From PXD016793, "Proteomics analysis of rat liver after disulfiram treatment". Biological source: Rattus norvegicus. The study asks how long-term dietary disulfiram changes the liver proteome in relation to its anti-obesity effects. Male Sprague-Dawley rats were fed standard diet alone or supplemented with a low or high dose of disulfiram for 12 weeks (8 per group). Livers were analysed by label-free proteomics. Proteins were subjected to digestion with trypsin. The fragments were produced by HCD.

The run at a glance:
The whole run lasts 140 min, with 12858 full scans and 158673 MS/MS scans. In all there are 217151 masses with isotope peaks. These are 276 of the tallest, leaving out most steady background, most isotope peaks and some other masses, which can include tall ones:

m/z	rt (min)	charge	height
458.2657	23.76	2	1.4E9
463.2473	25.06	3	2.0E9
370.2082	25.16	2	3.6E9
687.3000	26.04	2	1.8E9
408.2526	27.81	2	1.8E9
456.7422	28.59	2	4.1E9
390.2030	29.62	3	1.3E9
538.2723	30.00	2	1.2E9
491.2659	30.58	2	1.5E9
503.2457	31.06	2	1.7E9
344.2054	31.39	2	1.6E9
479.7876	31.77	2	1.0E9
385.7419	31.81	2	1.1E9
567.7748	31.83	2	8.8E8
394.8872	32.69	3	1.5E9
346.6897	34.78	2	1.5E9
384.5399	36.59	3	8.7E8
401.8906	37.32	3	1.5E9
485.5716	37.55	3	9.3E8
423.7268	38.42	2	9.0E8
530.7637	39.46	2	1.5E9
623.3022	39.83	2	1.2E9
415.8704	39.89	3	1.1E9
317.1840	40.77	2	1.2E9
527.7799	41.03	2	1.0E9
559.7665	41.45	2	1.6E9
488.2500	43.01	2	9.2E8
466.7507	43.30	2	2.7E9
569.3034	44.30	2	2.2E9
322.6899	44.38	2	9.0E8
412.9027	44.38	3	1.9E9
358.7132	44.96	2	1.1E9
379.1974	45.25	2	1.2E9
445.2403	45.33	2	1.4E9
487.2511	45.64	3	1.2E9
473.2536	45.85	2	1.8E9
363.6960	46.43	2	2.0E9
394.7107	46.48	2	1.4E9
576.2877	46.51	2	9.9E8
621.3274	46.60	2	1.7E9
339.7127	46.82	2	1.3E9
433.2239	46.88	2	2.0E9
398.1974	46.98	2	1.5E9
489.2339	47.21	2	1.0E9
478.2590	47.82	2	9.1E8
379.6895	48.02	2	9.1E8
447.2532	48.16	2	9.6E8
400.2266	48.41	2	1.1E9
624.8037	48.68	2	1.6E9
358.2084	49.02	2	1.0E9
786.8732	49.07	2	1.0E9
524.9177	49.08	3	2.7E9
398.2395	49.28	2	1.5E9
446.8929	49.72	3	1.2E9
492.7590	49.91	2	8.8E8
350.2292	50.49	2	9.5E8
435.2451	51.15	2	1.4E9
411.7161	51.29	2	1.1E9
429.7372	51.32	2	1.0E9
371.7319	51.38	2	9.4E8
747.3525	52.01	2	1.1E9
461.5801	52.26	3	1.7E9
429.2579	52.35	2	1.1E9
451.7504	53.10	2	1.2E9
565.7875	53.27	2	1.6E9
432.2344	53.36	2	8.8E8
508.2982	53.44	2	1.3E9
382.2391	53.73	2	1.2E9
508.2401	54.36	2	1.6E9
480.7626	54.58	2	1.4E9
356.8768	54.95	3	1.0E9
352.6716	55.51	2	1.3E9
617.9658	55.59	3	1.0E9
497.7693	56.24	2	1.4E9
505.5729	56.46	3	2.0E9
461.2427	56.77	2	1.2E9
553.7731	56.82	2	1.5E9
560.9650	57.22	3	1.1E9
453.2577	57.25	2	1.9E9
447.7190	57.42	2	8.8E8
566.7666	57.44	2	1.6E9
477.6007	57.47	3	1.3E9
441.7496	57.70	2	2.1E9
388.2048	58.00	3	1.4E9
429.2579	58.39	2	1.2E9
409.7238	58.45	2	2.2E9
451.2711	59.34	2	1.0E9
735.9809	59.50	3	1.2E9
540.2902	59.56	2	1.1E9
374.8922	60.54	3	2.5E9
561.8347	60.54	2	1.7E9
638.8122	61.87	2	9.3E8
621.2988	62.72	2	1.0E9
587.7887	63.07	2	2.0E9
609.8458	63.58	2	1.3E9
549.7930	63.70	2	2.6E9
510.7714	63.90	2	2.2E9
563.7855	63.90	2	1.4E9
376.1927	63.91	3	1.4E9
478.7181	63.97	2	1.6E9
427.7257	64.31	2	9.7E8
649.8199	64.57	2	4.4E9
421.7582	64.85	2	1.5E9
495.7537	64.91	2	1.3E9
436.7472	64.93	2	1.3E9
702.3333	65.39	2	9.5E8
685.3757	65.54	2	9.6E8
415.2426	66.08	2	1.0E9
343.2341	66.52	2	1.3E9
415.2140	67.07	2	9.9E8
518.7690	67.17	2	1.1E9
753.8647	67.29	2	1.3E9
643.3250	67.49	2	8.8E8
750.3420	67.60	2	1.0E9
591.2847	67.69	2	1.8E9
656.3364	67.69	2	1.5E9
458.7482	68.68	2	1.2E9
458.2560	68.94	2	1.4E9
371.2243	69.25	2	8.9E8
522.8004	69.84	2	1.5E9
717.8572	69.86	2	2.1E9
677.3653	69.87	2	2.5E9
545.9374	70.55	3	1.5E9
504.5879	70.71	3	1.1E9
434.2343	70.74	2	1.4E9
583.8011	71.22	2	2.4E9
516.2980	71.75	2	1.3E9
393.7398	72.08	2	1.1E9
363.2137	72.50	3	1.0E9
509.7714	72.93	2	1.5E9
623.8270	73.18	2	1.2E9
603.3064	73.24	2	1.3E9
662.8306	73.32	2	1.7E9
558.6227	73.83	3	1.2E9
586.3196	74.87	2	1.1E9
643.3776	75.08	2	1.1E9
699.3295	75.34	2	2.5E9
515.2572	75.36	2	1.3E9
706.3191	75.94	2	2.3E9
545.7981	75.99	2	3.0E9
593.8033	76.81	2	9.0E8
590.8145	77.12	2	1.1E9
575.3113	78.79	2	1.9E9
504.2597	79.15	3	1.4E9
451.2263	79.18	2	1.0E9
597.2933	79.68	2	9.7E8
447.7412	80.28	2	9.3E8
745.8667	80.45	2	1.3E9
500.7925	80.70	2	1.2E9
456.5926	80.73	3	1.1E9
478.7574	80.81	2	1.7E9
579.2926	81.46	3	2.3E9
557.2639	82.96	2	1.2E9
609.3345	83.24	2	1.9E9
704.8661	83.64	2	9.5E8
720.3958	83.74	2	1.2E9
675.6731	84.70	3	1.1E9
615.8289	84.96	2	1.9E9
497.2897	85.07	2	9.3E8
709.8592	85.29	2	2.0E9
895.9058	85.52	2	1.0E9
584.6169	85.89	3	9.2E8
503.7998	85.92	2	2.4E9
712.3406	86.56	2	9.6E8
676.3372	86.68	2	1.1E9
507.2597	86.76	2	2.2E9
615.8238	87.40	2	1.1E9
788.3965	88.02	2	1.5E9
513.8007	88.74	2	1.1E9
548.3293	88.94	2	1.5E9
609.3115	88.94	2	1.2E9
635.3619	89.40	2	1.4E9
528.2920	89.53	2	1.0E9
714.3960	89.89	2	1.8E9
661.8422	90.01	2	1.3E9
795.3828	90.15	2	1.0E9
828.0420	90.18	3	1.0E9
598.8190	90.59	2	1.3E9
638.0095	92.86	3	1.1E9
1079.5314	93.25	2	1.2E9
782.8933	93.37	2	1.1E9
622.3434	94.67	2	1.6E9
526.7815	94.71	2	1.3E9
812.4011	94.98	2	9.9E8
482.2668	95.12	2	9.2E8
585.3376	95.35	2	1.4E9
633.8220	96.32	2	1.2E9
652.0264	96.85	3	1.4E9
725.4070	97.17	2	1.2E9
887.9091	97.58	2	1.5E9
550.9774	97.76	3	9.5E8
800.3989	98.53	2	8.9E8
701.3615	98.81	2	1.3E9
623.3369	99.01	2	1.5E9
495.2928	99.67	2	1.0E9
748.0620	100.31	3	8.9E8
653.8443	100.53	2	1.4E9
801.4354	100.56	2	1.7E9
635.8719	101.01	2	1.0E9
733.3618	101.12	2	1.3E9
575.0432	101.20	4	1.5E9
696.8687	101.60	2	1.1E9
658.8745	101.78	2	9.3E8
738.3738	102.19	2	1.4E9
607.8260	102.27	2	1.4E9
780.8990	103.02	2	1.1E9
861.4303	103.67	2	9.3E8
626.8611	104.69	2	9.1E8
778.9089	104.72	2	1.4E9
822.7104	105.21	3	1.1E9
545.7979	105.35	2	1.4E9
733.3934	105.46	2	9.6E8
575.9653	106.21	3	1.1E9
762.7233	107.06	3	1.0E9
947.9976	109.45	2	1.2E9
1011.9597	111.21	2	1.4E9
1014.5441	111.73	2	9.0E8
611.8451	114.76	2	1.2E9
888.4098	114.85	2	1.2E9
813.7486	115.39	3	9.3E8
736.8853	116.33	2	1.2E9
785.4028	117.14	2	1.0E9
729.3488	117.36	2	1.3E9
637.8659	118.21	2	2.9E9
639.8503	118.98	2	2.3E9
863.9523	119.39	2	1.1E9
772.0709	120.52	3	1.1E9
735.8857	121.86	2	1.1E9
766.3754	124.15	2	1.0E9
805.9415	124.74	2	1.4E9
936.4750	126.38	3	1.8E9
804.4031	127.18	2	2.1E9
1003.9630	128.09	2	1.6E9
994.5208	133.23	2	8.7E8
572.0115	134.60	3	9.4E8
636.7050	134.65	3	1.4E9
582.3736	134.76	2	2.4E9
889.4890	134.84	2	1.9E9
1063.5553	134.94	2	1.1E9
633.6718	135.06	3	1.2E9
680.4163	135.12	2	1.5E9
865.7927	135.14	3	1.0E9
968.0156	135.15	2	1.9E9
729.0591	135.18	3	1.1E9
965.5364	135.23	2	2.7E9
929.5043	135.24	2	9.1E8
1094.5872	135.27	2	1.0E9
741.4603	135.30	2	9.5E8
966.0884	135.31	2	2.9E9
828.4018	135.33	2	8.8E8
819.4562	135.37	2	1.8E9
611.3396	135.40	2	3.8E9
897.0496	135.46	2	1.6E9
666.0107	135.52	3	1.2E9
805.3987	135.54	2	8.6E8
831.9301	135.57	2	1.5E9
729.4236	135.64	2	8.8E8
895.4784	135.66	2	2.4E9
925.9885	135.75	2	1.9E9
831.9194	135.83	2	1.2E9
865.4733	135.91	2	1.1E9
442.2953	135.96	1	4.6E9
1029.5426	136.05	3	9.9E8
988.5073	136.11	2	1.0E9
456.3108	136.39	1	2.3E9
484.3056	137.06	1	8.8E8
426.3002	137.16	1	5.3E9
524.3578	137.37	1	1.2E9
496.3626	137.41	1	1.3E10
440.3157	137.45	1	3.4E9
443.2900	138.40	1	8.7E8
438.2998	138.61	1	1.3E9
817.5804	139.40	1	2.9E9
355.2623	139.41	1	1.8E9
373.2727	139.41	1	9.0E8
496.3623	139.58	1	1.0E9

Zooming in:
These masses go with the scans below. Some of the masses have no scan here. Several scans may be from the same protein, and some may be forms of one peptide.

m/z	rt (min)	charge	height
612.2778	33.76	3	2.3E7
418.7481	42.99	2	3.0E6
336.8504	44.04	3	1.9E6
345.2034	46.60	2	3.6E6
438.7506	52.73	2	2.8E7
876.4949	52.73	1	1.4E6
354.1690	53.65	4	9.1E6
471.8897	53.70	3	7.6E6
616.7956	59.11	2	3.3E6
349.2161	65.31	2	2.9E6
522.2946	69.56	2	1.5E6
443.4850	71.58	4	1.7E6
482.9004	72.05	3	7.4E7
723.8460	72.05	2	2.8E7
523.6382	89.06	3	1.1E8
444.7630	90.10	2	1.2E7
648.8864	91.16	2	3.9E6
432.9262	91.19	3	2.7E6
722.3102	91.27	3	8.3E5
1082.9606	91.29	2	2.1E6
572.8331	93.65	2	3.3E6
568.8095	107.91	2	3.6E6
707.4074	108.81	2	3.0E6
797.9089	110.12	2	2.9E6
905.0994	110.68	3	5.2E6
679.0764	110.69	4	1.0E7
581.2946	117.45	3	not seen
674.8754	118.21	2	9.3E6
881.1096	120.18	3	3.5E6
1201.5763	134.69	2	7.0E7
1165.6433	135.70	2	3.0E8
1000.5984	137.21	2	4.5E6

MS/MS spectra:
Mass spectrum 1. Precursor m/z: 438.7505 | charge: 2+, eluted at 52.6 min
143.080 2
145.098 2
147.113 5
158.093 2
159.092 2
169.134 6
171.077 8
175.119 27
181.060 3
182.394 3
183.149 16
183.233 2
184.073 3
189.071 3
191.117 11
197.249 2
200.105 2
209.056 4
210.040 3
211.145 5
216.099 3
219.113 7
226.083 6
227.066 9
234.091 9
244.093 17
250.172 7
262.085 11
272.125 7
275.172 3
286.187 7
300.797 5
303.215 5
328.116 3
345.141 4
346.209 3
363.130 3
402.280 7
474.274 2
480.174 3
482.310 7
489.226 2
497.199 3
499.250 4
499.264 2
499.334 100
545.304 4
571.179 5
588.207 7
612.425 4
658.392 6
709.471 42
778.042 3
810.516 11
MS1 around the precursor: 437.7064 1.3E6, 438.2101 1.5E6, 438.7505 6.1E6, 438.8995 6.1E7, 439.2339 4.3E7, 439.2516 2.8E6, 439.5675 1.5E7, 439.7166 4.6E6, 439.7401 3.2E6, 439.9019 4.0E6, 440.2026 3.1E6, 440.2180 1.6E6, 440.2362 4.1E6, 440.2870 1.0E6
Match: FALAQAQK, fairly confident
Fragment matches: y1 at 147.113; a2 at 191.117; b2 at 219.113; y2 at 275.172; y3 at 346.209; y5 at 545.304; y6 at 658.392
Probable second peptide in the scan: DQTC[+57.0215]TPIPVKR/3 at m/z 438.90, with y1 at 175.119; b2 at 244.093; y2 at 303.215; b3 at 345.141; y3 at 402.280; y4 at 499.334; y6 at 709.471; y7 at 810.516

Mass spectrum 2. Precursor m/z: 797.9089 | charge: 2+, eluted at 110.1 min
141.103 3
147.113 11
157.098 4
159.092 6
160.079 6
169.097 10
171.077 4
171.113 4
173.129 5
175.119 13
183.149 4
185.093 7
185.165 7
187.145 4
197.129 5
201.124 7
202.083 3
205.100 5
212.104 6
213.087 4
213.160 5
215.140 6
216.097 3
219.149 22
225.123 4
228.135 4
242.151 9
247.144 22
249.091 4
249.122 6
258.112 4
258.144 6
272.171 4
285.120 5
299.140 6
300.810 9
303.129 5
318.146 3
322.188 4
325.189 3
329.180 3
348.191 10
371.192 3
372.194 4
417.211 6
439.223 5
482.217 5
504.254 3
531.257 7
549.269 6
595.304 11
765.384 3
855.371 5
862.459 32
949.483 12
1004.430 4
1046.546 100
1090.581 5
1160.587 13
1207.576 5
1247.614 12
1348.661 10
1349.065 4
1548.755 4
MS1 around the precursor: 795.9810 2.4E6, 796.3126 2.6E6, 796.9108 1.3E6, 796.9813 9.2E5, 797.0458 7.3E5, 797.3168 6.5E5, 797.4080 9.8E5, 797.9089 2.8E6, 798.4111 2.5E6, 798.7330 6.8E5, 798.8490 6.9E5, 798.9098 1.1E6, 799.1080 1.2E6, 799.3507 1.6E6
Match: VFTSNPSPAVLC[+57.0215]FR, confident
Fragment matches: internal PA-CO at 141.103; internal PS-CO at 157.098; internal PA at 169.097; internal AV at 171.113; y1 at 175.119; internal PS at 185.093; internal VL-CO at 185.165; internal SN at 202.083; internal NP at 212.104; internal VL at 213.160; a2 at 219.149; b2 at 247.144; internal FT at 249.122; internal TSN-H2O at 285.120; internal TSN at 303.129; y2 at 322.188; b3 at 348.191; b4-H2O at 417.211; y3 at 482.217; b5-H2O at 531.257; b5 at 549.269; y4 at 595.304; y7 at 862.459; y8 at 949.483; y9 at 1046.546; y10 at 1160.587; y11 at 1247.614; y12 at 1348.661

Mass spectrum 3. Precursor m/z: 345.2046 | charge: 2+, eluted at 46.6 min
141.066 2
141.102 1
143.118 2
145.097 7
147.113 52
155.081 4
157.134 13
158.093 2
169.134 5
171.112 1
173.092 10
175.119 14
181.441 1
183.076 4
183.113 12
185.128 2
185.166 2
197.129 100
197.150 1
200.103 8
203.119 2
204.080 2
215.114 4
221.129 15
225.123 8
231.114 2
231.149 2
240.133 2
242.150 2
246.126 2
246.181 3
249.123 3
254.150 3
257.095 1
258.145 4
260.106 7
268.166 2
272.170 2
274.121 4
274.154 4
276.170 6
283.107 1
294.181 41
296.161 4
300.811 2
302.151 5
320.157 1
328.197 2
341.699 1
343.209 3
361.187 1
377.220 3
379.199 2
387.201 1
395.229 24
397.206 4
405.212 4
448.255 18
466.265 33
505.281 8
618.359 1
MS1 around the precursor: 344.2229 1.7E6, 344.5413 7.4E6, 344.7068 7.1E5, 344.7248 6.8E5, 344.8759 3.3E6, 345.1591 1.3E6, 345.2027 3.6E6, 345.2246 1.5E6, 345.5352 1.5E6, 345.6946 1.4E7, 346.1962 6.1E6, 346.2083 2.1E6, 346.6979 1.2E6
Match: ALGAMVK, confident
Fragment matches: y1 at 147.113; a2 at 157.134; b2 at 185.128; b3 at 242.150; y2 at 246.181; internal GAM at 260.106; internal AMV at 302.151; y3 at 377.220; y4 at 448.255; y5 at 505.281; y6 at 618.359

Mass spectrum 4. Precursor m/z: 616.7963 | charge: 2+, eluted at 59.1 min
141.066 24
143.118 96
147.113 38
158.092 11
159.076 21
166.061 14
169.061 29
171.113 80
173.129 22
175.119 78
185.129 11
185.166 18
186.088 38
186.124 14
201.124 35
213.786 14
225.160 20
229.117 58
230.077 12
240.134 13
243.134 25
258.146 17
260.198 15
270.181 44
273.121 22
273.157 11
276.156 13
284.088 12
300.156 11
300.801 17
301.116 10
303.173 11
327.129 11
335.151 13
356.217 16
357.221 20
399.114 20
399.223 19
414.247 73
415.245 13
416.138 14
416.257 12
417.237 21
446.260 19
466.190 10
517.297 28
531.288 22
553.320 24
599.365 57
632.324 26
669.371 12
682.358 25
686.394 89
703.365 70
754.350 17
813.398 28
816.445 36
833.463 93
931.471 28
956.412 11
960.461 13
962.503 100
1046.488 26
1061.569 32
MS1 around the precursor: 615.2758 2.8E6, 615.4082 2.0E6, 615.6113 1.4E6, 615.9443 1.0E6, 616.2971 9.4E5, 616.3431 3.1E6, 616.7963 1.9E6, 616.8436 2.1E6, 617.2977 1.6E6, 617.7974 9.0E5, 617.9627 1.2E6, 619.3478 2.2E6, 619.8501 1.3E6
Match: SANFMEHIQR, fairly confident
Fragment matches: b2-H2O at 141.066; y1-NH3 at 158.092; b2 at 159.076; y1 at 175.119; b3 at 273.121; y2 at 303.173; y3 at 416.257; y4 at 553.320; y5 at 682.358; y6 at 813.398; y7 at 960.461
Probable second peptide in the scan: ANDDLADAGLEK/2 at m/z 616.29, with y1 at 147.113; b2 at 186.088; y2 at 276.156; b4 at 416.138; y4 at 446.260; y5 at 517.297; y6 at 632.324; y8 at 816.445; y9 at 931.471; y10 at 1046.488

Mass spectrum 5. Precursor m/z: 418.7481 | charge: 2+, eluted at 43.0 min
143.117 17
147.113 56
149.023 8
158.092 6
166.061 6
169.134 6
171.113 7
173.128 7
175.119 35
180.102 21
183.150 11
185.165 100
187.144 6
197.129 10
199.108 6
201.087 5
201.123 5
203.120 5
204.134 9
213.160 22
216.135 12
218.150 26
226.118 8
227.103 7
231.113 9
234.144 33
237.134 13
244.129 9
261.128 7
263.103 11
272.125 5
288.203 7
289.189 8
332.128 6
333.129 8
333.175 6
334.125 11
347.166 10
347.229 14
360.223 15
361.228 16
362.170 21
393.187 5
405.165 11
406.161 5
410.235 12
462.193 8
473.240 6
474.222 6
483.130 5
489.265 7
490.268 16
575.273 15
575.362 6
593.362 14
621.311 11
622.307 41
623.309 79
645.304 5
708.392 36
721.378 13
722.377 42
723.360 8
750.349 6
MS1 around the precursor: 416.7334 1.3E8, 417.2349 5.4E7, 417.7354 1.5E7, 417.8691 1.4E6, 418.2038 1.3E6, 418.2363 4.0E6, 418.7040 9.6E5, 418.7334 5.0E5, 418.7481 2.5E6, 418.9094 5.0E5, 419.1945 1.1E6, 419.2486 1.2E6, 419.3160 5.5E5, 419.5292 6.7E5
Match: KDFVLSK, fairly confident
Fragment matches: y1 at 147.113; a2 at 216.135; b2-H2O at 226.118; b2-NH3 at 227.103; y2 at 234.144; b2 at 244.129; y3 at 347.229; internal DFV at 362.170; precursor-NH3^2+ at 410.235; b4-NH3 at 473.240; b4 at 490.268; y5-H2O at 575.362; y5 at 593.362; y6 at 708.392

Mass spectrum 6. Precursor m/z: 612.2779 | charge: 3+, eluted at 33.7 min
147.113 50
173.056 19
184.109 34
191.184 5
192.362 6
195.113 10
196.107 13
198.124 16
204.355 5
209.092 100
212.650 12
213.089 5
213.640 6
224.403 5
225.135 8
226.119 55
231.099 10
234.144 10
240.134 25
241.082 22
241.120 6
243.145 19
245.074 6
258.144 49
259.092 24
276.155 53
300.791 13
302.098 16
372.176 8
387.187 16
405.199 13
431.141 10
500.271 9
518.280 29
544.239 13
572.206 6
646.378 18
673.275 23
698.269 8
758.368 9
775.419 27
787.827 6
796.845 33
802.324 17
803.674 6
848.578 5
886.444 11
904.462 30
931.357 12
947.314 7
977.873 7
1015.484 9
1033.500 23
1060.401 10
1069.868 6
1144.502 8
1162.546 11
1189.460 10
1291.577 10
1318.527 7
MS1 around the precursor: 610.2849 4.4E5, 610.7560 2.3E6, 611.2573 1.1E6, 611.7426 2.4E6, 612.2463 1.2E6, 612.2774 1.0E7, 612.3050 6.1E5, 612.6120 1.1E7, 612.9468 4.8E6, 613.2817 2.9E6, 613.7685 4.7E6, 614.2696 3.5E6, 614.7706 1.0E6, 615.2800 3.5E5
Match: NKGDEEEEEEKLEEK, confident
Fragment matches: y1 at 147.113; internal GD at 173.056; b2-H2O at 225.135; b2-NH3 at 226.119; internal EE-CO at 231.099; internal EE-H2O at 241.082; b2 at 243.145; internal DE at 245.074; y2-H2O at 258.144; internal EE at 259.092; y2 at 276.155; internal GDE at 302.098; internal LEE at 372.176; y3-H2O at 387.187; y3 at 405.199; internal GDEE at 431.141; y4-H2O at 500.271; y4 at 518.280; b5 at 544.239; y5 at 646.378; b6 at 673.275; y6 at 775.419; y13-H2O^2+ at 787.827; y13^2+ at 796.845; b7 at 802.324; y7-H2O at 886.444; y7 at 904.462; b8 at 931.357; y8-H2O at 1015.484; y8 at 1033.500; b9 at 1060.401; y9 at 1162.546; b10 at 1189.460; y10 at 1291.577

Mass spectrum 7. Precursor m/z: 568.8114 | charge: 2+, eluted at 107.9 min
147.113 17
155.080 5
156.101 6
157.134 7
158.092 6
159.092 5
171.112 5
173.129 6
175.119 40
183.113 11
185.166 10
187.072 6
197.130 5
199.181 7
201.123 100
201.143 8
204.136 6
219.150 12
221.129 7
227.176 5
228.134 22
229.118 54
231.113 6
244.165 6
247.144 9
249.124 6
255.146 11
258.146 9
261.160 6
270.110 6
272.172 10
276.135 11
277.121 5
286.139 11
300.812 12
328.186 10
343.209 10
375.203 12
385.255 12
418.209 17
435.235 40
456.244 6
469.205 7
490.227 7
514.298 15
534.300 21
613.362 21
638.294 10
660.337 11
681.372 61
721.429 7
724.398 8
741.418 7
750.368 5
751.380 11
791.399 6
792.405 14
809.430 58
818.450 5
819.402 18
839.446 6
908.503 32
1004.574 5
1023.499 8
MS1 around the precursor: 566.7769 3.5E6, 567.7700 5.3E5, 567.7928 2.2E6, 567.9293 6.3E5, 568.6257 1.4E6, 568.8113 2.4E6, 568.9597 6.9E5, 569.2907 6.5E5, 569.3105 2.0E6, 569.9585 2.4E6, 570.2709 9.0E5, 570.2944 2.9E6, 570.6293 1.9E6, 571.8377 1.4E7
Match: DIVQFVPYR, confident
Fragment matches: y1-NH3 at 158.092; y1 at 175.119; internal VP at 197.130; a2 at 201.123; internal FV-CO at 219.150; internal VQ at 228.134; b2 at 229.118; internal FV at 247.144; internal QF at 276.135; b3 at 328.186; internal VQF at 375.203; y3-NH3 at 418.209; y3 at 435.235; b4 at 456.244; y4 at 534.300; y5 at 681.372; y6-NH3 at 792.405; y6 at 809.430; y7 at 908.503

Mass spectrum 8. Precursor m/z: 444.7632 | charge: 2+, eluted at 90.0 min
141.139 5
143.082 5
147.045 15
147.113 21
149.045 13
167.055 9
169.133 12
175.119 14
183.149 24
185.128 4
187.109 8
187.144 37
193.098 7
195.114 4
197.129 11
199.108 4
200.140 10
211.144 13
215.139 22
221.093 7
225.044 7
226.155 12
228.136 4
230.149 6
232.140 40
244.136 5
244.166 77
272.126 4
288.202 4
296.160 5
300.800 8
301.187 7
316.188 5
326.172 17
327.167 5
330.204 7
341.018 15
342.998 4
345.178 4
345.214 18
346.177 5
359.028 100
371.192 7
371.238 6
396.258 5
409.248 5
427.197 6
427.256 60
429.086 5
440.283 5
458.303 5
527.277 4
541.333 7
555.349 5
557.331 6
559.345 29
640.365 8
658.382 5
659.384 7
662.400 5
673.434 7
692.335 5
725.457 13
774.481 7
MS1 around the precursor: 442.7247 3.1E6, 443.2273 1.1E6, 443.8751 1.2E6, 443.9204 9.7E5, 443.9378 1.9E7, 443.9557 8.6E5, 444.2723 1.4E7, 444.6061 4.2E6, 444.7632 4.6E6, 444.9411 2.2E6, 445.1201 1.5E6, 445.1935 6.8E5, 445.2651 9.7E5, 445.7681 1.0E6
Match: YGLKPPTL, fairly confident
Fragment matches: a2 at 193.098; y2-H2O at 215.139; b2 at 221.093; y3 at 330.204; y4-H2O at 409.248; y4 at 427.256; y5 at 555.349; y7 at 725.457
Probable second peptide in the scan: TKDVLTITLTPK/3 at m/z 443.94, with y1 at 147.113; b2 at 230.149; y2 at 244.166; b3 at 345.178; y3 at 345.214; b5 at 557.331; y5 at 559.345; b6 at 658.382

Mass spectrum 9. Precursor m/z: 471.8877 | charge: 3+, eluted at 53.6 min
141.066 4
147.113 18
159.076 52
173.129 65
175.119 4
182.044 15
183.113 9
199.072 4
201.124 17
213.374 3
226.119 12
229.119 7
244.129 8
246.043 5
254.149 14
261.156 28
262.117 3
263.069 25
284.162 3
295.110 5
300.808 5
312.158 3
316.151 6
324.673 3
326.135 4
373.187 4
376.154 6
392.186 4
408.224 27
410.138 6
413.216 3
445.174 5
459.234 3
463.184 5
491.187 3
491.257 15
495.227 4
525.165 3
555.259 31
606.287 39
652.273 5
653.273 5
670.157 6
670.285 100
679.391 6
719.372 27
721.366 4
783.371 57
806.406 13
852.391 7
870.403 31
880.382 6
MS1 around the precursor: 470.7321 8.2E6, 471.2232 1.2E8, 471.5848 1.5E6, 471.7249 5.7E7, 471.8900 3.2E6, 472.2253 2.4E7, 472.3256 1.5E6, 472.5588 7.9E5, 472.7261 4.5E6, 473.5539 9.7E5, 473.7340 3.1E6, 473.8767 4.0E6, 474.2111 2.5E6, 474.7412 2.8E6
Match: GNMEKAIDM[+15.9949]FNK, confident
Fragment matches: y1 at 147.113; y2-NH3 at 244.129; y2 at 261.156; internal IDM[+15.9949] at 376.154; y6^2+ at 392.186; y3 at 408.224; internal DM[+15.9949]F at 410.138; y4-CH4SO at 491.257; y4 at 555.259; y5-CH4SO at 606.287; y5-H2O at 652.273; y5 at 670.285; y6-CH4SO at 719.372; y6 at 783.371

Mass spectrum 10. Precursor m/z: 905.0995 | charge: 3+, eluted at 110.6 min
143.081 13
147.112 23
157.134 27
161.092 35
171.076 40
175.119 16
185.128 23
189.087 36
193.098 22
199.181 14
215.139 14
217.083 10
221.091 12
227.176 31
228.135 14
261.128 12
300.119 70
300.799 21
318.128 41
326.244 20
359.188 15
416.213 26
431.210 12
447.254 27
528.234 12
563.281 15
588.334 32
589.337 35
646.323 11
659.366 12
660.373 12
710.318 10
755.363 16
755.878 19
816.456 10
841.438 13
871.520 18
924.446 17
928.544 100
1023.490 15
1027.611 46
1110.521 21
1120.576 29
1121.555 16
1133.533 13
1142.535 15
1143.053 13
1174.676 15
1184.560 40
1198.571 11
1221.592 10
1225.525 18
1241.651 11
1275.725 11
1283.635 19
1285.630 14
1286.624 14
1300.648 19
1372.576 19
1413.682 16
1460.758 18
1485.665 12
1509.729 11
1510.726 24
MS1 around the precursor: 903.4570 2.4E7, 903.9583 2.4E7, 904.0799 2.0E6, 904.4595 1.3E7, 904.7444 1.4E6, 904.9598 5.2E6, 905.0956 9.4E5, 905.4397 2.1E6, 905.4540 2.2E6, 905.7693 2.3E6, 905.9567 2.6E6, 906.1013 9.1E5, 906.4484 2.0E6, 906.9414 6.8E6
Match: TSELNLDQFHDKTPYTIM[+15.9949]FGPDK, confident
Fragment matches: y1 at 147.112; a2 at 161.092; b2-H2O at 171.076; b2 at 189.087; b3-H2O at 300.119; b3 at 318.128; y3 at 359.188; y4 at 416.213; b4 at 431.210; b5-NH3 at 528.234; y5 at 563.281; y6 at 710.318; b7-H2O at 755.363; y13-H2O^2+ at 755.878; y8 at 924.446; y19-NH3^2+ at 1133.533; y10 at 1184.560; y20^2+ at 1198.571; y11 at 1285.630; y11 M+1 at 1286.624; y12 at 1413.682; y13-H2O at 1510.726

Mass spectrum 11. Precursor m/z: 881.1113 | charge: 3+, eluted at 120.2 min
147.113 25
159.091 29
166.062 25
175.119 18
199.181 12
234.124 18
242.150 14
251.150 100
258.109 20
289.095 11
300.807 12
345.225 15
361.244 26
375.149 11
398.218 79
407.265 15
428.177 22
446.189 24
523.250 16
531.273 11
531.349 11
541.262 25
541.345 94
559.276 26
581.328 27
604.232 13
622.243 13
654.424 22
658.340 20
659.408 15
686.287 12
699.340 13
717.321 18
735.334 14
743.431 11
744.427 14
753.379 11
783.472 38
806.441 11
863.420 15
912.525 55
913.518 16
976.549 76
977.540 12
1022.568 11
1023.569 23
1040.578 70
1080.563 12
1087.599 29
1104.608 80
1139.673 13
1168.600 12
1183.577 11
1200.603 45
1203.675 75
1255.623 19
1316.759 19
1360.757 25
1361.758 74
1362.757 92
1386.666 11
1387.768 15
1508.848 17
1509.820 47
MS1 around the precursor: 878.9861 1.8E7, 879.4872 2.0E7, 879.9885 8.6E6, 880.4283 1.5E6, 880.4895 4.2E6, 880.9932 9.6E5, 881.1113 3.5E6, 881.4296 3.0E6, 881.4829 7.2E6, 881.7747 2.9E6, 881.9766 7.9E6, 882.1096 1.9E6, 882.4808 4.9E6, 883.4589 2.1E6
Match: LLKPEC[+57.0215]ALDQSWC[+57.0215]QEELPVAVR, fairly confident
Fragment matches: immonium W at 159.091; y1 at 175.119; a2 at 199.181; y3 at 345.225; y5 at 541.345; y6 at 654.424; y7 at 783.472; y8 at 912.525; y9-H2O at 1022.568; y9 at 1040.578; b10 at 1168.600; y10-NH3 at 1183.577; y10 at 1200.603; b11 at 1255.623; y11 at 1386.666
Probable second peptide in the scan: STGEALVQGLM[+15.9949]GAAVTLK/2 at m/z 881.48, with y1 at 147.113; y3 at 361.244; b4 at 375.149; b5 at 446.189; y5 at 531.349; b6 at 559.276; b7 at 658.340; y7 at 659.408; y8 at 806.441; y10 at 976.549; y11 at 1104.608; y12 at 1203.675; y13 at 1316.759

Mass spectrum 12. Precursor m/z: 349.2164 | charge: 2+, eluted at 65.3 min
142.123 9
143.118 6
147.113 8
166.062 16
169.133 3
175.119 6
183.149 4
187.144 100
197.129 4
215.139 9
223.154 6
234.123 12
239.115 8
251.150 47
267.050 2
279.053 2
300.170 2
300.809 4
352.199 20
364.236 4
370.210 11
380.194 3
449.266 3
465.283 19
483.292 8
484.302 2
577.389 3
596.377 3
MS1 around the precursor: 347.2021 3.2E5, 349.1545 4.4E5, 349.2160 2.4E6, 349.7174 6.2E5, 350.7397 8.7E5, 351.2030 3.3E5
Match: TLPAPAK, fairly confident
Fragment matches: y1 at 147.113; a2 at 187.144; b2-H2O at 197.129; b2 at 215.139; y5 at 483.292; y6 at 596.377

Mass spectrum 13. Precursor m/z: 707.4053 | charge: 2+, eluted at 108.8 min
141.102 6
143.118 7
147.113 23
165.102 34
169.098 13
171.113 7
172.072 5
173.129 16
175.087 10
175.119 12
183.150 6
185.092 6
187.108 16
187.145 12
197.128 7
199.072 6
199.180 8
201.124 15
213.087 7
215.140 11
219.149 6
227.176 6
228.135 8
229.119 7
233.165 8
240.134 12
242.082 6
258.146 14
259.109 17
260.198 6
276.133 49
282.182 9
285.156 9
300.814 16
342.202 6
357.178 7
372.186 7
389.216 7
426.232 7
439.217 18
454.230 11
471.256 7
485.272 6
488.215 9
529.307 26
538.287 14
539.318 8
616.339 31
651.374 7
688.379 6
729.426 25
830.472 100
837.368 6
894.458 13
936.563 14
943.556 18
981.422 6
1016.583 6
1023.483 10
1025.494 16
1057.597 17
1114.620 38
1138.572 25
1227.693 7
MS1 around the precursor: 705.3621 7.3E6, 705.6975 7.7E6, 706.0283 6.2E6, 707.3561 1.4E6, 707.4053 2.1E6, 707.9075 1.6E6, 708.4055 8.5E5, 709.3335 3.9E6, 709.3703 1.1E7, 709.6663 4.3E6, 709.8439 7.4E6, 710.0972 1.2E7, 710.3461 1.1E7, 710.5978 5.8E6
Match: VSIGNITLSPAVSR, confident
Fragment matches: b2-H2O at 169.098; y1 at 175.119; b2 at 187.108; internal SIG-H2O at 240.134; internal SIG at 258.146; b3-H2O at 282.182; internal IGN at 285.156; internal SIGN at 372.186; b5-NH3 at 454.230; b5 at 471.256; y5 at 529.307; y6 at 616.339; y7 at 729.426; y8 at 830.472; y9 at 943.556; y10 at 1057.597; y11 at 1114.620; y12 at 1227.693

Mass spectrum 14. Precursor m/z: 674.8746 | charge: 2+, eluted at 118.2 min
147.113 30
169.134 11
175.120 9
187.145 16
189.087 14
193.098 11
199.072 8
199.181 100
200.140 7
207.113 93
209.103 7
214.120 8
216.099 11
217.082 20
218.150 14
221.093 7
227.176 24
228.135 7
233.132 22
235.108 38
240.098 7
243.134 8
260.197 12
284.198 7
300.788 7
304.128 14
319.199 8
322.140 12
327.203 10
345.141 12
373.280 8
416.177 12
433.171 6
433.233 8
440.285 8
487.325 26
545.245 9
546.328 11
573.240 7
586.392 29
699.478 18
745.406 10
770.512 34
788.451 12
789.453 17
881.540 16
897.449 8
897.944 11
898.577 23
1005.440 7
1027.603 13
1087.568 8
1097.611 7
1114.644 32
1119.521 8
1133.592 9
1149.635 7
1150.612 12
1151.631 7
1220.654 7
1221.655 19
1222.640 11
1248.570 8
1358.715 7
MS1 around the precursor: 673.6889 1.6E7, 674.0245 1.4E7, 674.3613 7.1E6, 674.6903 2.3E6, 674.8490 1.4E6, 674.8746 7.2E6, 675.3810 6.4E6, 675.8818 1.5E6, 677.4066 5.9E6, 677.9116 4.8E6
Match: AYSEQAIVNLLK, confident
Fragment matches: y1 at 147.113; internal SE-CO at 189.087; internal SE-H2O at 199.072; internal LL-CO at 199.181; internal NL-CO at 200.140; a2 at 207.113; internal VN at 214.120; internal SE at 217.082; internal LL at 227.176; internal NL at 228.135; b2 at 235.108; y2 at 260.197; internal AIV at 284.198; b3-H2O at 304.128; b3 at 322.140; internal IVN at 327.203; internal SEQ at 345.141; y3 at 373.280; internal SEQA at 416.177; b4-H2O at 433.171; internal IVNL at 440.285; y4 at 487.325; y5 at 586.392; y6 at 699.478; y7 at 770.512; y8-NH3 at 881.540; y8 at 898.577; y9 at 1027.603; y10-NH3 at 1097.611; y10 at 1114.644

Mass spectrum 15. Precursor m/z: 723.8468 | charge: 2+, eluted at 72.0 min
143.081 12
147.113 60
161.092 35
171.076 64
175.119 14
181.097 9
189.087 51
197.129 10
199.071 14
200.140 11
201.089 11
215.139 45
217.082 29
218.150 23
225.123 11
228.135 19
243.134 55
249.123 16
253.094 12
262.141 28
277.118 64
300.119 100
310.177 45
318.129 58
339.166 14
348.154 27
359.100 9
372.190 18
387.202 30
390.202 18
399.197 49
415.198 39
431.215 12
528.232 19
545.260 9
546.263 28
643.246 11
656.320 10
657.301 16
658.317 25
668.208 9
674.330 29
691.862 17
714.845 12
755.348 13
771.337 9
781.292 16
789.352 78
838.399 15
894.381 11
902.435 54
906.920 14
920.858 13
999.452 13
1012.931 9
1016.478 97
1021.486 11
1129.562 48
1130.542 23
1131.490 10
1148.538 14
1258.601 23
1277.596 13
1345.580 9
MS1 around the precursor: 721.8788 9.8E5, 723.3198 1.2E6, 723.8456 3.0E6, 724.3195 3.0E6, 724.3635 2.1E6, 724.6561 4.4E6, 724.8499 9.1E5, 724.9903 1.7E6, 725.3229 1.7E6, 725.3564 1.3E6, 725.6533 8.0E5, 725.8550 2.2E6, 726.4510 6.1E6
Relative to scan 10, this peptide measures about 1266.60 Da lighter. Shared peaks include that scan's b2, b3, b4 and y1.
Match: TSELNLDQFHDK, confident
Fragment matches: y1 at 147.113; a2 at 161.092; b2-H2O at 171.076; b2 at 189.087; internal SE-H2O at 199.071; internal LN-CO at 200.140; internal EL-CO at 215.139; internal SE at 217.082; internal EL-H2O at 225.123; internal LN at 228.135; internal EL at 243.134; internal HD at 253.094; y2 at 262.141; b3-H2O at 300.119; b3 at 318.129; y3 at 399.197; b4 at 431.215; b5-NH3 at 528.232; b5 at 545.260; y4 at 546.263; y5-H2O at 656.320; y5-NH3 at 657.301; y5 at 674.330; precursor-H2O^2+ at 714.845; b7-H2O at 755.348; y6-H2O at 771.337; y6 at 789.352; y7 at 902.435; y8-NH3 at 999.452; y8 at 1016.478; y9 at 1129.562; y10 at 1258.601

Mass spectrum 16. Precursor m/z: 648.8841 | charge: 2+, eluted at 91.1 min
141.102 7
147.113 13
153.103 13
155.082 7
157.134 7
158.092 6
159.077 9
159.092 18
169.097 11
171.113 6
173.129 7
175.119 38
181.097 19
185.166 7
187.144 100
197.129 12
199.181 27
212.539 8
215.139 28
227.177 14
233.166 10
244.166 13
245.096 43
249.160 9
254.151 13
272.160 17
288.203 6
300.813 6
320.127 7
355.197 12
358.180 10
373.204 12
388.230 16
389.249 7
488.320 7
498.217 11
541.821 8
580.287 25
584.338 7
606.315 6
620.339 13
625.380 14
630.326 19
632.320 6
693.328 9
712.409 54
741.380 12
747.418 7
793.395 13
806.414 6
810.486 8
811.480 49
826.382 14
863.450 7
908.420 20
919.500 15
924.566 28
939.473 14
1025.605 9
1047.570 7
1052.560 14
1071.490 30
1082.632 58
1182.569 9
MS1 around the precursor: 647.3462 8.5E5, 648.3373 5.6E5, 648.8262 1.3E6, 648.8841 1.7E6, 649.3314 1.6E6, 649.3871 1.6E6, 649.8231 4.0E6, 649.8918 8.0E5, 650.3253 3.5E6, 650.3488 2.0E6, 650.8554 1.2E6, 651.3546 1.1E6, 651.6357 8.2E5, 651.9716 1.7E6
Match: TLGTLVSHVTLR, confident
Fragment matches: y1-NH3 at 158.092; internal GT at 159.077; internal LG at 171.113; y1 at 175.119; a2 at 187.144; b2-H2O at 197.129; b2 at 215.139; a3 at 244.166; b3-H2O at 254.151; b3 at 272.160; y2 at 288.203; b4-H2O at 355.197; b4 at 373.204; y3 at 389.249; y4 at 488.320; y10^2+ at 541.821; y5 at 625.380; y6 at 712.409; y7 at 811.480; y8 at 924.566; y9 at 1025.605; y10 at 1082.632

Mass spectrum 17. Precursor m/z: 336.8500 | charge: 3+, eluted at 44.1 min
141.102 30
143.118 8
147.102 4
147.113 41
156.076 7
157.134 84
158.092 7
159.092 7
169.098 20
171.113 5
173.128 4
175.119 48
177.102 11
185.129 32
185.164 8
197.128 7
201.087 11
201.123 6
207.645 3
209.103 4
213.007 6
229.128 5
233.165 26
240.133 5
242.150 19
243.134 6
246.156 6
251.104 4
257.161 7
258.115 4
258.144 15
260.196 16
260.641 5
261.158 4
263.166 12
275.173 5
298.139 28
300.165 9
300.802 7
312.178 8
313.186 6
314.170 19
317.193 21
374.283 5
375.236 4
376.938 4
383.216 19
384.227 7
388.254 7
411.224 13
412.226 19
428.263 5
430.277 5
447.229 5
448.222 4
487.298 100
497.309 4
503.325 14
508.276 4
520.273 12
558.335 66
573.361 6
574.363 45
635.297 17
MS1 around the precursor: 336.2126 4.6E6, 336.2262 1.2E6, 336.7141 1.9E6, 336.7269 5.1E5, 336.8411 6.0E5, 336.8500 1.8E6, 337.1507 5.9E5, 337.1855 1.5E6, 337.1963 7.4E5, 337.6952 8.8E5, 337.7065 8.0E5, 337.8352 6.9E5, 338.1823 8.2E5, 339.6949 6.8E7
Match: LFLDHAHR, confident
Fragment matches: y1-NH3 at 158.092; y1 at 175.119; a2 at 233.165; y4^2+ at 260.641; b2 at 261.158; y2 at 312.178; y3 at 383.216; y7^2+ at 448.222; y4 at 520.273; y5 at 635.297

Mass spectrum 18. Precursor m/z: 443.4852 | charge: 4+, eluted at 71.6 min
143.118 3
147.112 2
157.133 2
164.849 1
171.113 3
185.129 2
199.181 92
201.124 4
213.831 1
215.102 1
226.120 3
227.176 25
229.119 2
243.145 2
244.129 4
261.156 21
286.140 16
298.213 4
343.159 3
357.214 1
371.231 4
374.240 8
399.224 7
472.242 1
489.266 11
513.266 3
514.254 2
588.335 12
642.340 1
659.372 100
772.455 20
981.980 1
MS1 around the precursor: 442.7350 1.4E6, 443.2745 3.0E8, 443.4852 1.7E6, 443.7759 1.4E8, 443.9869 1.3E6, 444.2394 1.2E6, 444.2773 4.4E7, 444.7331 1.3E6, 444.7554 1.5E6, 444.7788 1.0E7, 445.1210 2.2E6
Match: unknown

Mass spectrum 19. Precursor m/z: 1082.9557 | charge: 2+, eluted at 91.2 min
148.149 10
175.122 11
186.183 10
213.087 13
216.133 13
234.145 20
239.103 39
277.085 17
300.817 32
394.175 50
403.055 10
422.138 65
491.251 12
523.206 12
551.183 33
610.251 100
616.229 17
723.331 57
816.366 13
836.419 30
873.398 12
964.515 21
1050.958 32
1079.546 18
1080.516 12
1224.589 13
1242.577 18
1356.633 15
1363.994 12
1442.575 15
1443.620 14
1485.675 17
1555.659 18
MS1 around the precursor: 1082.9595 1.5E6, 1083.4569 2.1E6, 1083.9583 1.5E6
Match: [-17.0265]-QYM[+15.9949]EEENYDKIISEC[+57.0215]SK, confident
Fragment matches: y2-H2O at 216.133; y2 at 234.145; internal M[+15.9949]E at 277.085; y3 at 394.175; b3 at 422.138; b4 at 551.183; y5 at 610.251; b5-CH4SO at 616.229; y6 at 723.331; y7 at 836.419; y8 at 964.515; precursor-CH4SO^2+ at 1050.958; y9 at 1079.546; y10-H2O at 1224.589; y11 at 1356.633; b11 at 1442.575; y12 at 1485.675; b12 at 1555.659

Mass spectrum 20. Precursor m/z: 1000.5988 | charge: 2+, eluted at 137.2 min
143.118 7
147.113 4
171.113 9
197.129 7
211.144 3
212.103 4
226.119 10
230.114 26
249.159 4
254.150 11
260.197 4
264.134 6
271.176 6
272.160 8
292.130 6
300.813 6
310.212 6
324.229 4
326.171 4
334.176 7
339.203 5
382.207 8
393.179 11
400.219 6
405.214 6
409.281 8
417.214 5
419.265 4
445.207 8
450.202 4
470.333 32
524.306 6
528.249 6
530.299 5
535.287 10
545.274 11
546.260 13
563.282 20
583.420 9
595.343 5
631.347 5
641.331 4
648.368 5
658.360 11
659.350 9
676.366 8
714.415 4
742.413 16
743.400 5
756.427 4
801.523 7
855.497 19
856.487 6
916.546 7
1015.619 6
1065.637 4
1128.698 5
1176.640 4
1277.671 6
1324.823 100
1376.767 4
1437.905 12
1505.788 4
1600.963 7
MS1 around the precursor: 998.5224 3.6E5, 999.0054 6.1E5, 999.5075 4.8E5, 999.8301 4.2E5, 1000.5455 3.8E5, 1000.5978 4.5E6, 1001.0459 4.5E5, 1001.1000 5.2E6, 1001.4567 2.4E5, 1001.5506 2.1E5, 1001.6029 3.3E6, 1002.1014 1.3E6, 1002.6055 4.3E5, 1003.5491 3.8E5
Match: GLTQYIPVLVDAFLPLLK, confident
Fragment matches: a2 at 143.118; y1 at 147.113; b2 at 171.113; internal PV at 197.129; internal IP at 211.144; internal TQ-H2O at 212.103; internal TQ at 230.114; b3-H2O at 254.150; y2 at 260.197; internal QY-CO at 264.134; b3 at 272.160; internal QY at 292.130; internal IPV at 310.212; internal LPL at 324.229; b4-H2O at 382.207; internal TQY at 393.179; b4 at 400.219; internal QYI at 405.214; internal PVLV at 409.281; y4 at 470.333; internal PVLVD at 524.306; a5 at 535.287; b5-H2O at 545.274; b5-NH3 at 546.260; b5 at 563.282; y5 at 583.420; internal PVLVDA at 595.343; a6 at 648.368; b6-H2O at 658.360; b6 at 676.366; y7 at 801.523; y8 at 916.546; y9 at 1015.619; y10 at 1128.698; y12 at 1324.823; y13 at 1437.905; y14 at 1600.963

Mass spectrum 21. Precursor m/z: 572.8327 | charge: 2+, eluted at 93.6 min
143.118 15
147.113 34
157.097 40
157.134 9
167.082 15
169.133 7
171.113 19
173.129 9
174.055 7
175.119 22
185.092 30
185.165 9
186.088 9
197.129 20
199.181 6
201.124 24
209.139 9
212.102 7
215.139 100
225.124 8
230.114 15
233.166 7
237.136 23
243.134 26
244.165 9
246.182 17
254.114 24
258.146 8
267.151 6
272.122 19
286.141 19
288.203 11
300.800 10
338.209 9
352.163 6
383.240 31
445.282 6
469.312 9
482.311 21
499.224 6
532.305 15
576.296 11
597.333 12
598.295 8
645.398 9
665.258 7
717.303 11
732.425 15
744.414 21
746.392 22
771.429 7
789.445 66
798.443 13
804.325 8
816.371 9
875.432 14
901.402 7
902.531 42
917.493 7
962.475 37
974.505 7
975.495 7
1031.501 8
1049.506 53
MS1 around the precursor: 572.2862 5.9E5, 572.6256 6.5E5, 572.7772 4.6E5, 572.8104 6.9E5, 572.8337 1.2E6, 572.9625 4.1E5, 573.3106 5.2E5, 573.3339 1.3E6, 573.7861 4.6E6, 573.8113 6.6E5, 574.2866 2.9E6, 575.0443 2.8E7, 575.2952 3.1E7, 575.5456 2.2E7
Match: EIIGSLSNAIK, confident
Fragment matches: y1 at 147.113; a2 at 215.139; b2-H2O at 225.124; b2 at 243.134; y5-NH3^2+ at 258.146; b3-H2O at 338.209; y5 at 532.305; y6 at 645.398; y7 at 732.425; y8-H2O at 771.429; y8 at 789.445; y9 at 902.531

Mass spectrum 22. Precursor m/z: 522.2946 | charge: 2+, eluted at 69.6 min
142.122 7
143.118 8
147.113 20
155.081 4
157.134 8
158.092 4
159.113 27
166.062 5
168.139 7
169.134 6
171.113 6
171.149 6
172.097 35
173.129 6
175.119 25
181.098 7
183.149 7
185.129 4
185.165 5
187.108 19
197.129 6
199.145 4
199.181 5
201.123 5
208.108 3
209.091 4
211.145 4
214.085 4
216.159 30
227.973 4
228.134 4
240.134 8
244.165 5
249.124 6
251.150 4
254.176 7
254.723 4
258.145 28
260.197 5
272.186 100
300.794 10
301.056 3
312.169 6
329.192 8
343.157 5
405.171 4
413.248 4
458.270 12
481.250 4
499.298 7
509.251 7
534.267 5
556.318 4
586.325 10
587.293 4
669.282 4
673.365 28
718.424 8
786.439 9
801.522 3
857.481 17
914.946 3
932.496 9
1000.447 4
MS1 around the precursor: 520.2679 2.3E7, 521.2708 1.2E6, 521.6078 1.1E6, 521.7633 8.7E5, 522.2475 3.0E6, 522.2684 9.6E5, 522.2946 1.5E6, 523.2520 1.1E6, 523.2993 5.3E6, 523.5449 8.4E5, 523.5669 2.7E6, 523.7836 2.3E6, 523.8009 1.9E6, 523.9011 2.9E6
Match: SVALSSGLPGR, confident
Fragment matches: y1-NH3 at 158.092; a2 at 159.113; y1 at 175.119; b2 at 187.108; b3-H2O at 240.134; b3 at 258.145; y3-NH3 at 312.169; y3 at 329.192; b5 at 458.270; y5 at 499.298; y6 at 586.325; y7 at 673.365; y8 at 786.439; y9 at 857.481

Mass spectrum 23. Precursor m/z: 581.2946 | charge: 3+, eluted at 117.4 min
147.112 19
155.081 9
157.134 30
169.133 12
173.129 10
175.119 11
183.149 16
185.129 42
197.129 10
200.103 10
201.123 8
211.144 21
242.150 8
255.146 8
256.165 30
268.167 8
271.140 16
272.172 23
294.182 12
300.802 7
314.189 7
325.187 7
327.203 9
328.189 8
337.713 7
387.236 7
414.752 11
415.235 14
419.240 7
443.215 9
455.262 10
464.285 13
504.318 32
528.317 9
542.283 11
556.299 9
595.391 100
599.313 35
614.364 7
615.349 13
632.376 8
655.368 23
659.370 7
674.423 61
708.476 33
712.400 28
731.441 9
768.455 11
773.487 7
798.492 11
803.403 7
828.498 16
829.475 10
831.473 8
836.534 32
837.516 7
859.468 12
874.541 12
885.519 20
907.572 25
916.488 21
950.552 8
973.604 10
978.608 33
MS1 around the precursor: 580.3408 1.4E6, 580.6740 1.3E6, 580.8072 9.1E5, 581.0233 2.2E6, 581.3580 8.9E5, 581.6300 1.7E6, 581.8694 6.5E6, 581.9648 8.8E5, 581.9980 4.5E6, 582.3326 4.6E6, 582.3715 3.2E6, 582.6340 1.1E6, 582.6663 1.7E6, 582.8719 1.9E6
Match: no reliable match
Several fragments fit a peptide of similar m/z: ALAAQLPLIPR/2 at m/z 581.87, with y1 at 175.119; b2 at 185.129; b3 at 256.165; y2 at 272.172; b4 at 327.203; b5 at 455.262; y5 at 595.391; y6 at 708.476; y7 at 836.534; y8 at 907.572; y9 at 978.608

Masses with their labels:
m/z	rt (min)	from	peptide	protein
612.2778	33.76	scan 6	NKGDEEEEEEKLEEK	Canx
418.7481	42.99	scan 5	KDFVLSK	Rnf114
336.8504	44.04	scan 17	LFLDHAHR	Gcn1
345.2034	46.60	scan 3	ALGAMVK	Gcn1
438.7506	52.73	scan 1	FALAQAQK	Tomm70
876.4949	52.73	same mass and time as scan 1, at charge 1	FALAQAQK	Tomm70
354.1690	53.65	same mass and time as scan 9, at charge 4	GNMEKAIDM[+15.9949]FNK	Tomm70
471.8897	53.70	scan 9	GNMEKAIDM[+15.9949]FNK	Tomm70
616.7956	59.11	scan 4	SANFMEHIQR	Rnf114
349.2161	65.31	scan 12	TLPAPAK	Cpne1
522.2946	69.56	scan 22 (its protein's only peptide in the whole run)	SVALSSGLPGR	Gcc1 (rests on one peptide)
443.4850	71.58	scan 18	not assigned	-
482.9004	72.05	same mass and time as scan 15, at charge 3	TSELNLDQFHDK	Canx
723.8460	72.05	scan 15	TSELNLDQFHDK	Canx
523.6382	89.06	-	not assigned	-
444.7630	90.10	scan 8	YGLKPPTL	Tomm70
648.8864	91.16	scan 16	TLGTLVSHVTLR	Gcn1
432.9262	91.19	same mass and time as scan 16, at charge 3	TLGTLVSHVTLR	Gcn1
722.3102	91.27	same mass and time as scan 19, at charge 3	[-17.0265]-QYM[+15.9949]EEENYDKIISEC[+57.0215]SK	Tomm70
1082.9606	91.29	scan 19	[-17.0265]-QYM[+15.9949]EEENYDKIISEC[+57.0215]SK	Tomm70
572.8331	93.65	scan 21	EIIGSLSNAIK	Fcho2
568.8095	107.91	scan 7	DIVQFVPYR	Cpne1
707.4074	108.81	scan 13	VSIGNITLSPAVSR	Fcho2
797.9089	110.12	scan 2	VFTSNPSPAVLC[+57.0215]FR	Fcho2
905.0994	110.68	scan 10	TSELNLDQFHDKTPYTIM[+15.9949]FGPDK	Canx
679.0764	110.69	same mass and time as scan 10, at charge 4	TSELNLDQFHDKTPYTIM[+15.9949]FGPDK	Canx
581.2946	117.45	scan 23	not assigned	-
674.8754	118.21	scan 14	AYSEQAIVNLLK	Gcn1
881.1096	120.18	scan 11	LLKPEC[+57.0215]ALDQSWC[+57.0215]QEELPVAVR	Gcn1
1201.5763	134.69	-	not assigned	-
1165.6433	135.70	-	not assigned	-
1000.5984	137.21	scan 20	GLTQYIPVLVDAFLPLLK	Gcn1

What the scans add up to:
- Scans 1, 8, 9 and 19: 4 peptides of Mitochondrial import receptor subunit TOM70 (Tomm70, Q75Q39). These scans cover residues 305-321, 436-443, 561-572 and 603-610 of its 610 residues.
- Scans 2, 13 and 21: 3 peptides of F-BAR domain only protein 2 (Fcho2, D3ZYR1). These scans cover residues 215-225, 379-392 and 583-596 of its 809 residues.
- Scans 3, 11, 14, 16, 17 and 20: 6 peptides of Stalled ribosome sensor GCN1 (Gcn1, F1LRI5). These scans cover residues 549-556, 872-889, 915-948, 1680-1686 and 2610-2621 of its 2671 residues.
- Scans 4 and 5: 2 peptides of E3 ubiquitin-protein ligase RNF114 (Rnf114, Q6J2U6). These scans cover residues 97-103 and 189-198 of its 229 residues.
- Scans 6, 10 and 15: 3 peptides of Calnexin (Canx, P35565). These scans cover residues 172-194 and 536-550 of its 591 residues.
- Scans 7 and 12: 2 peptides of Copine-1 (Cpne1, D4A1R8). These scans cover residues 478-486 and 522-528 of its 536 residues.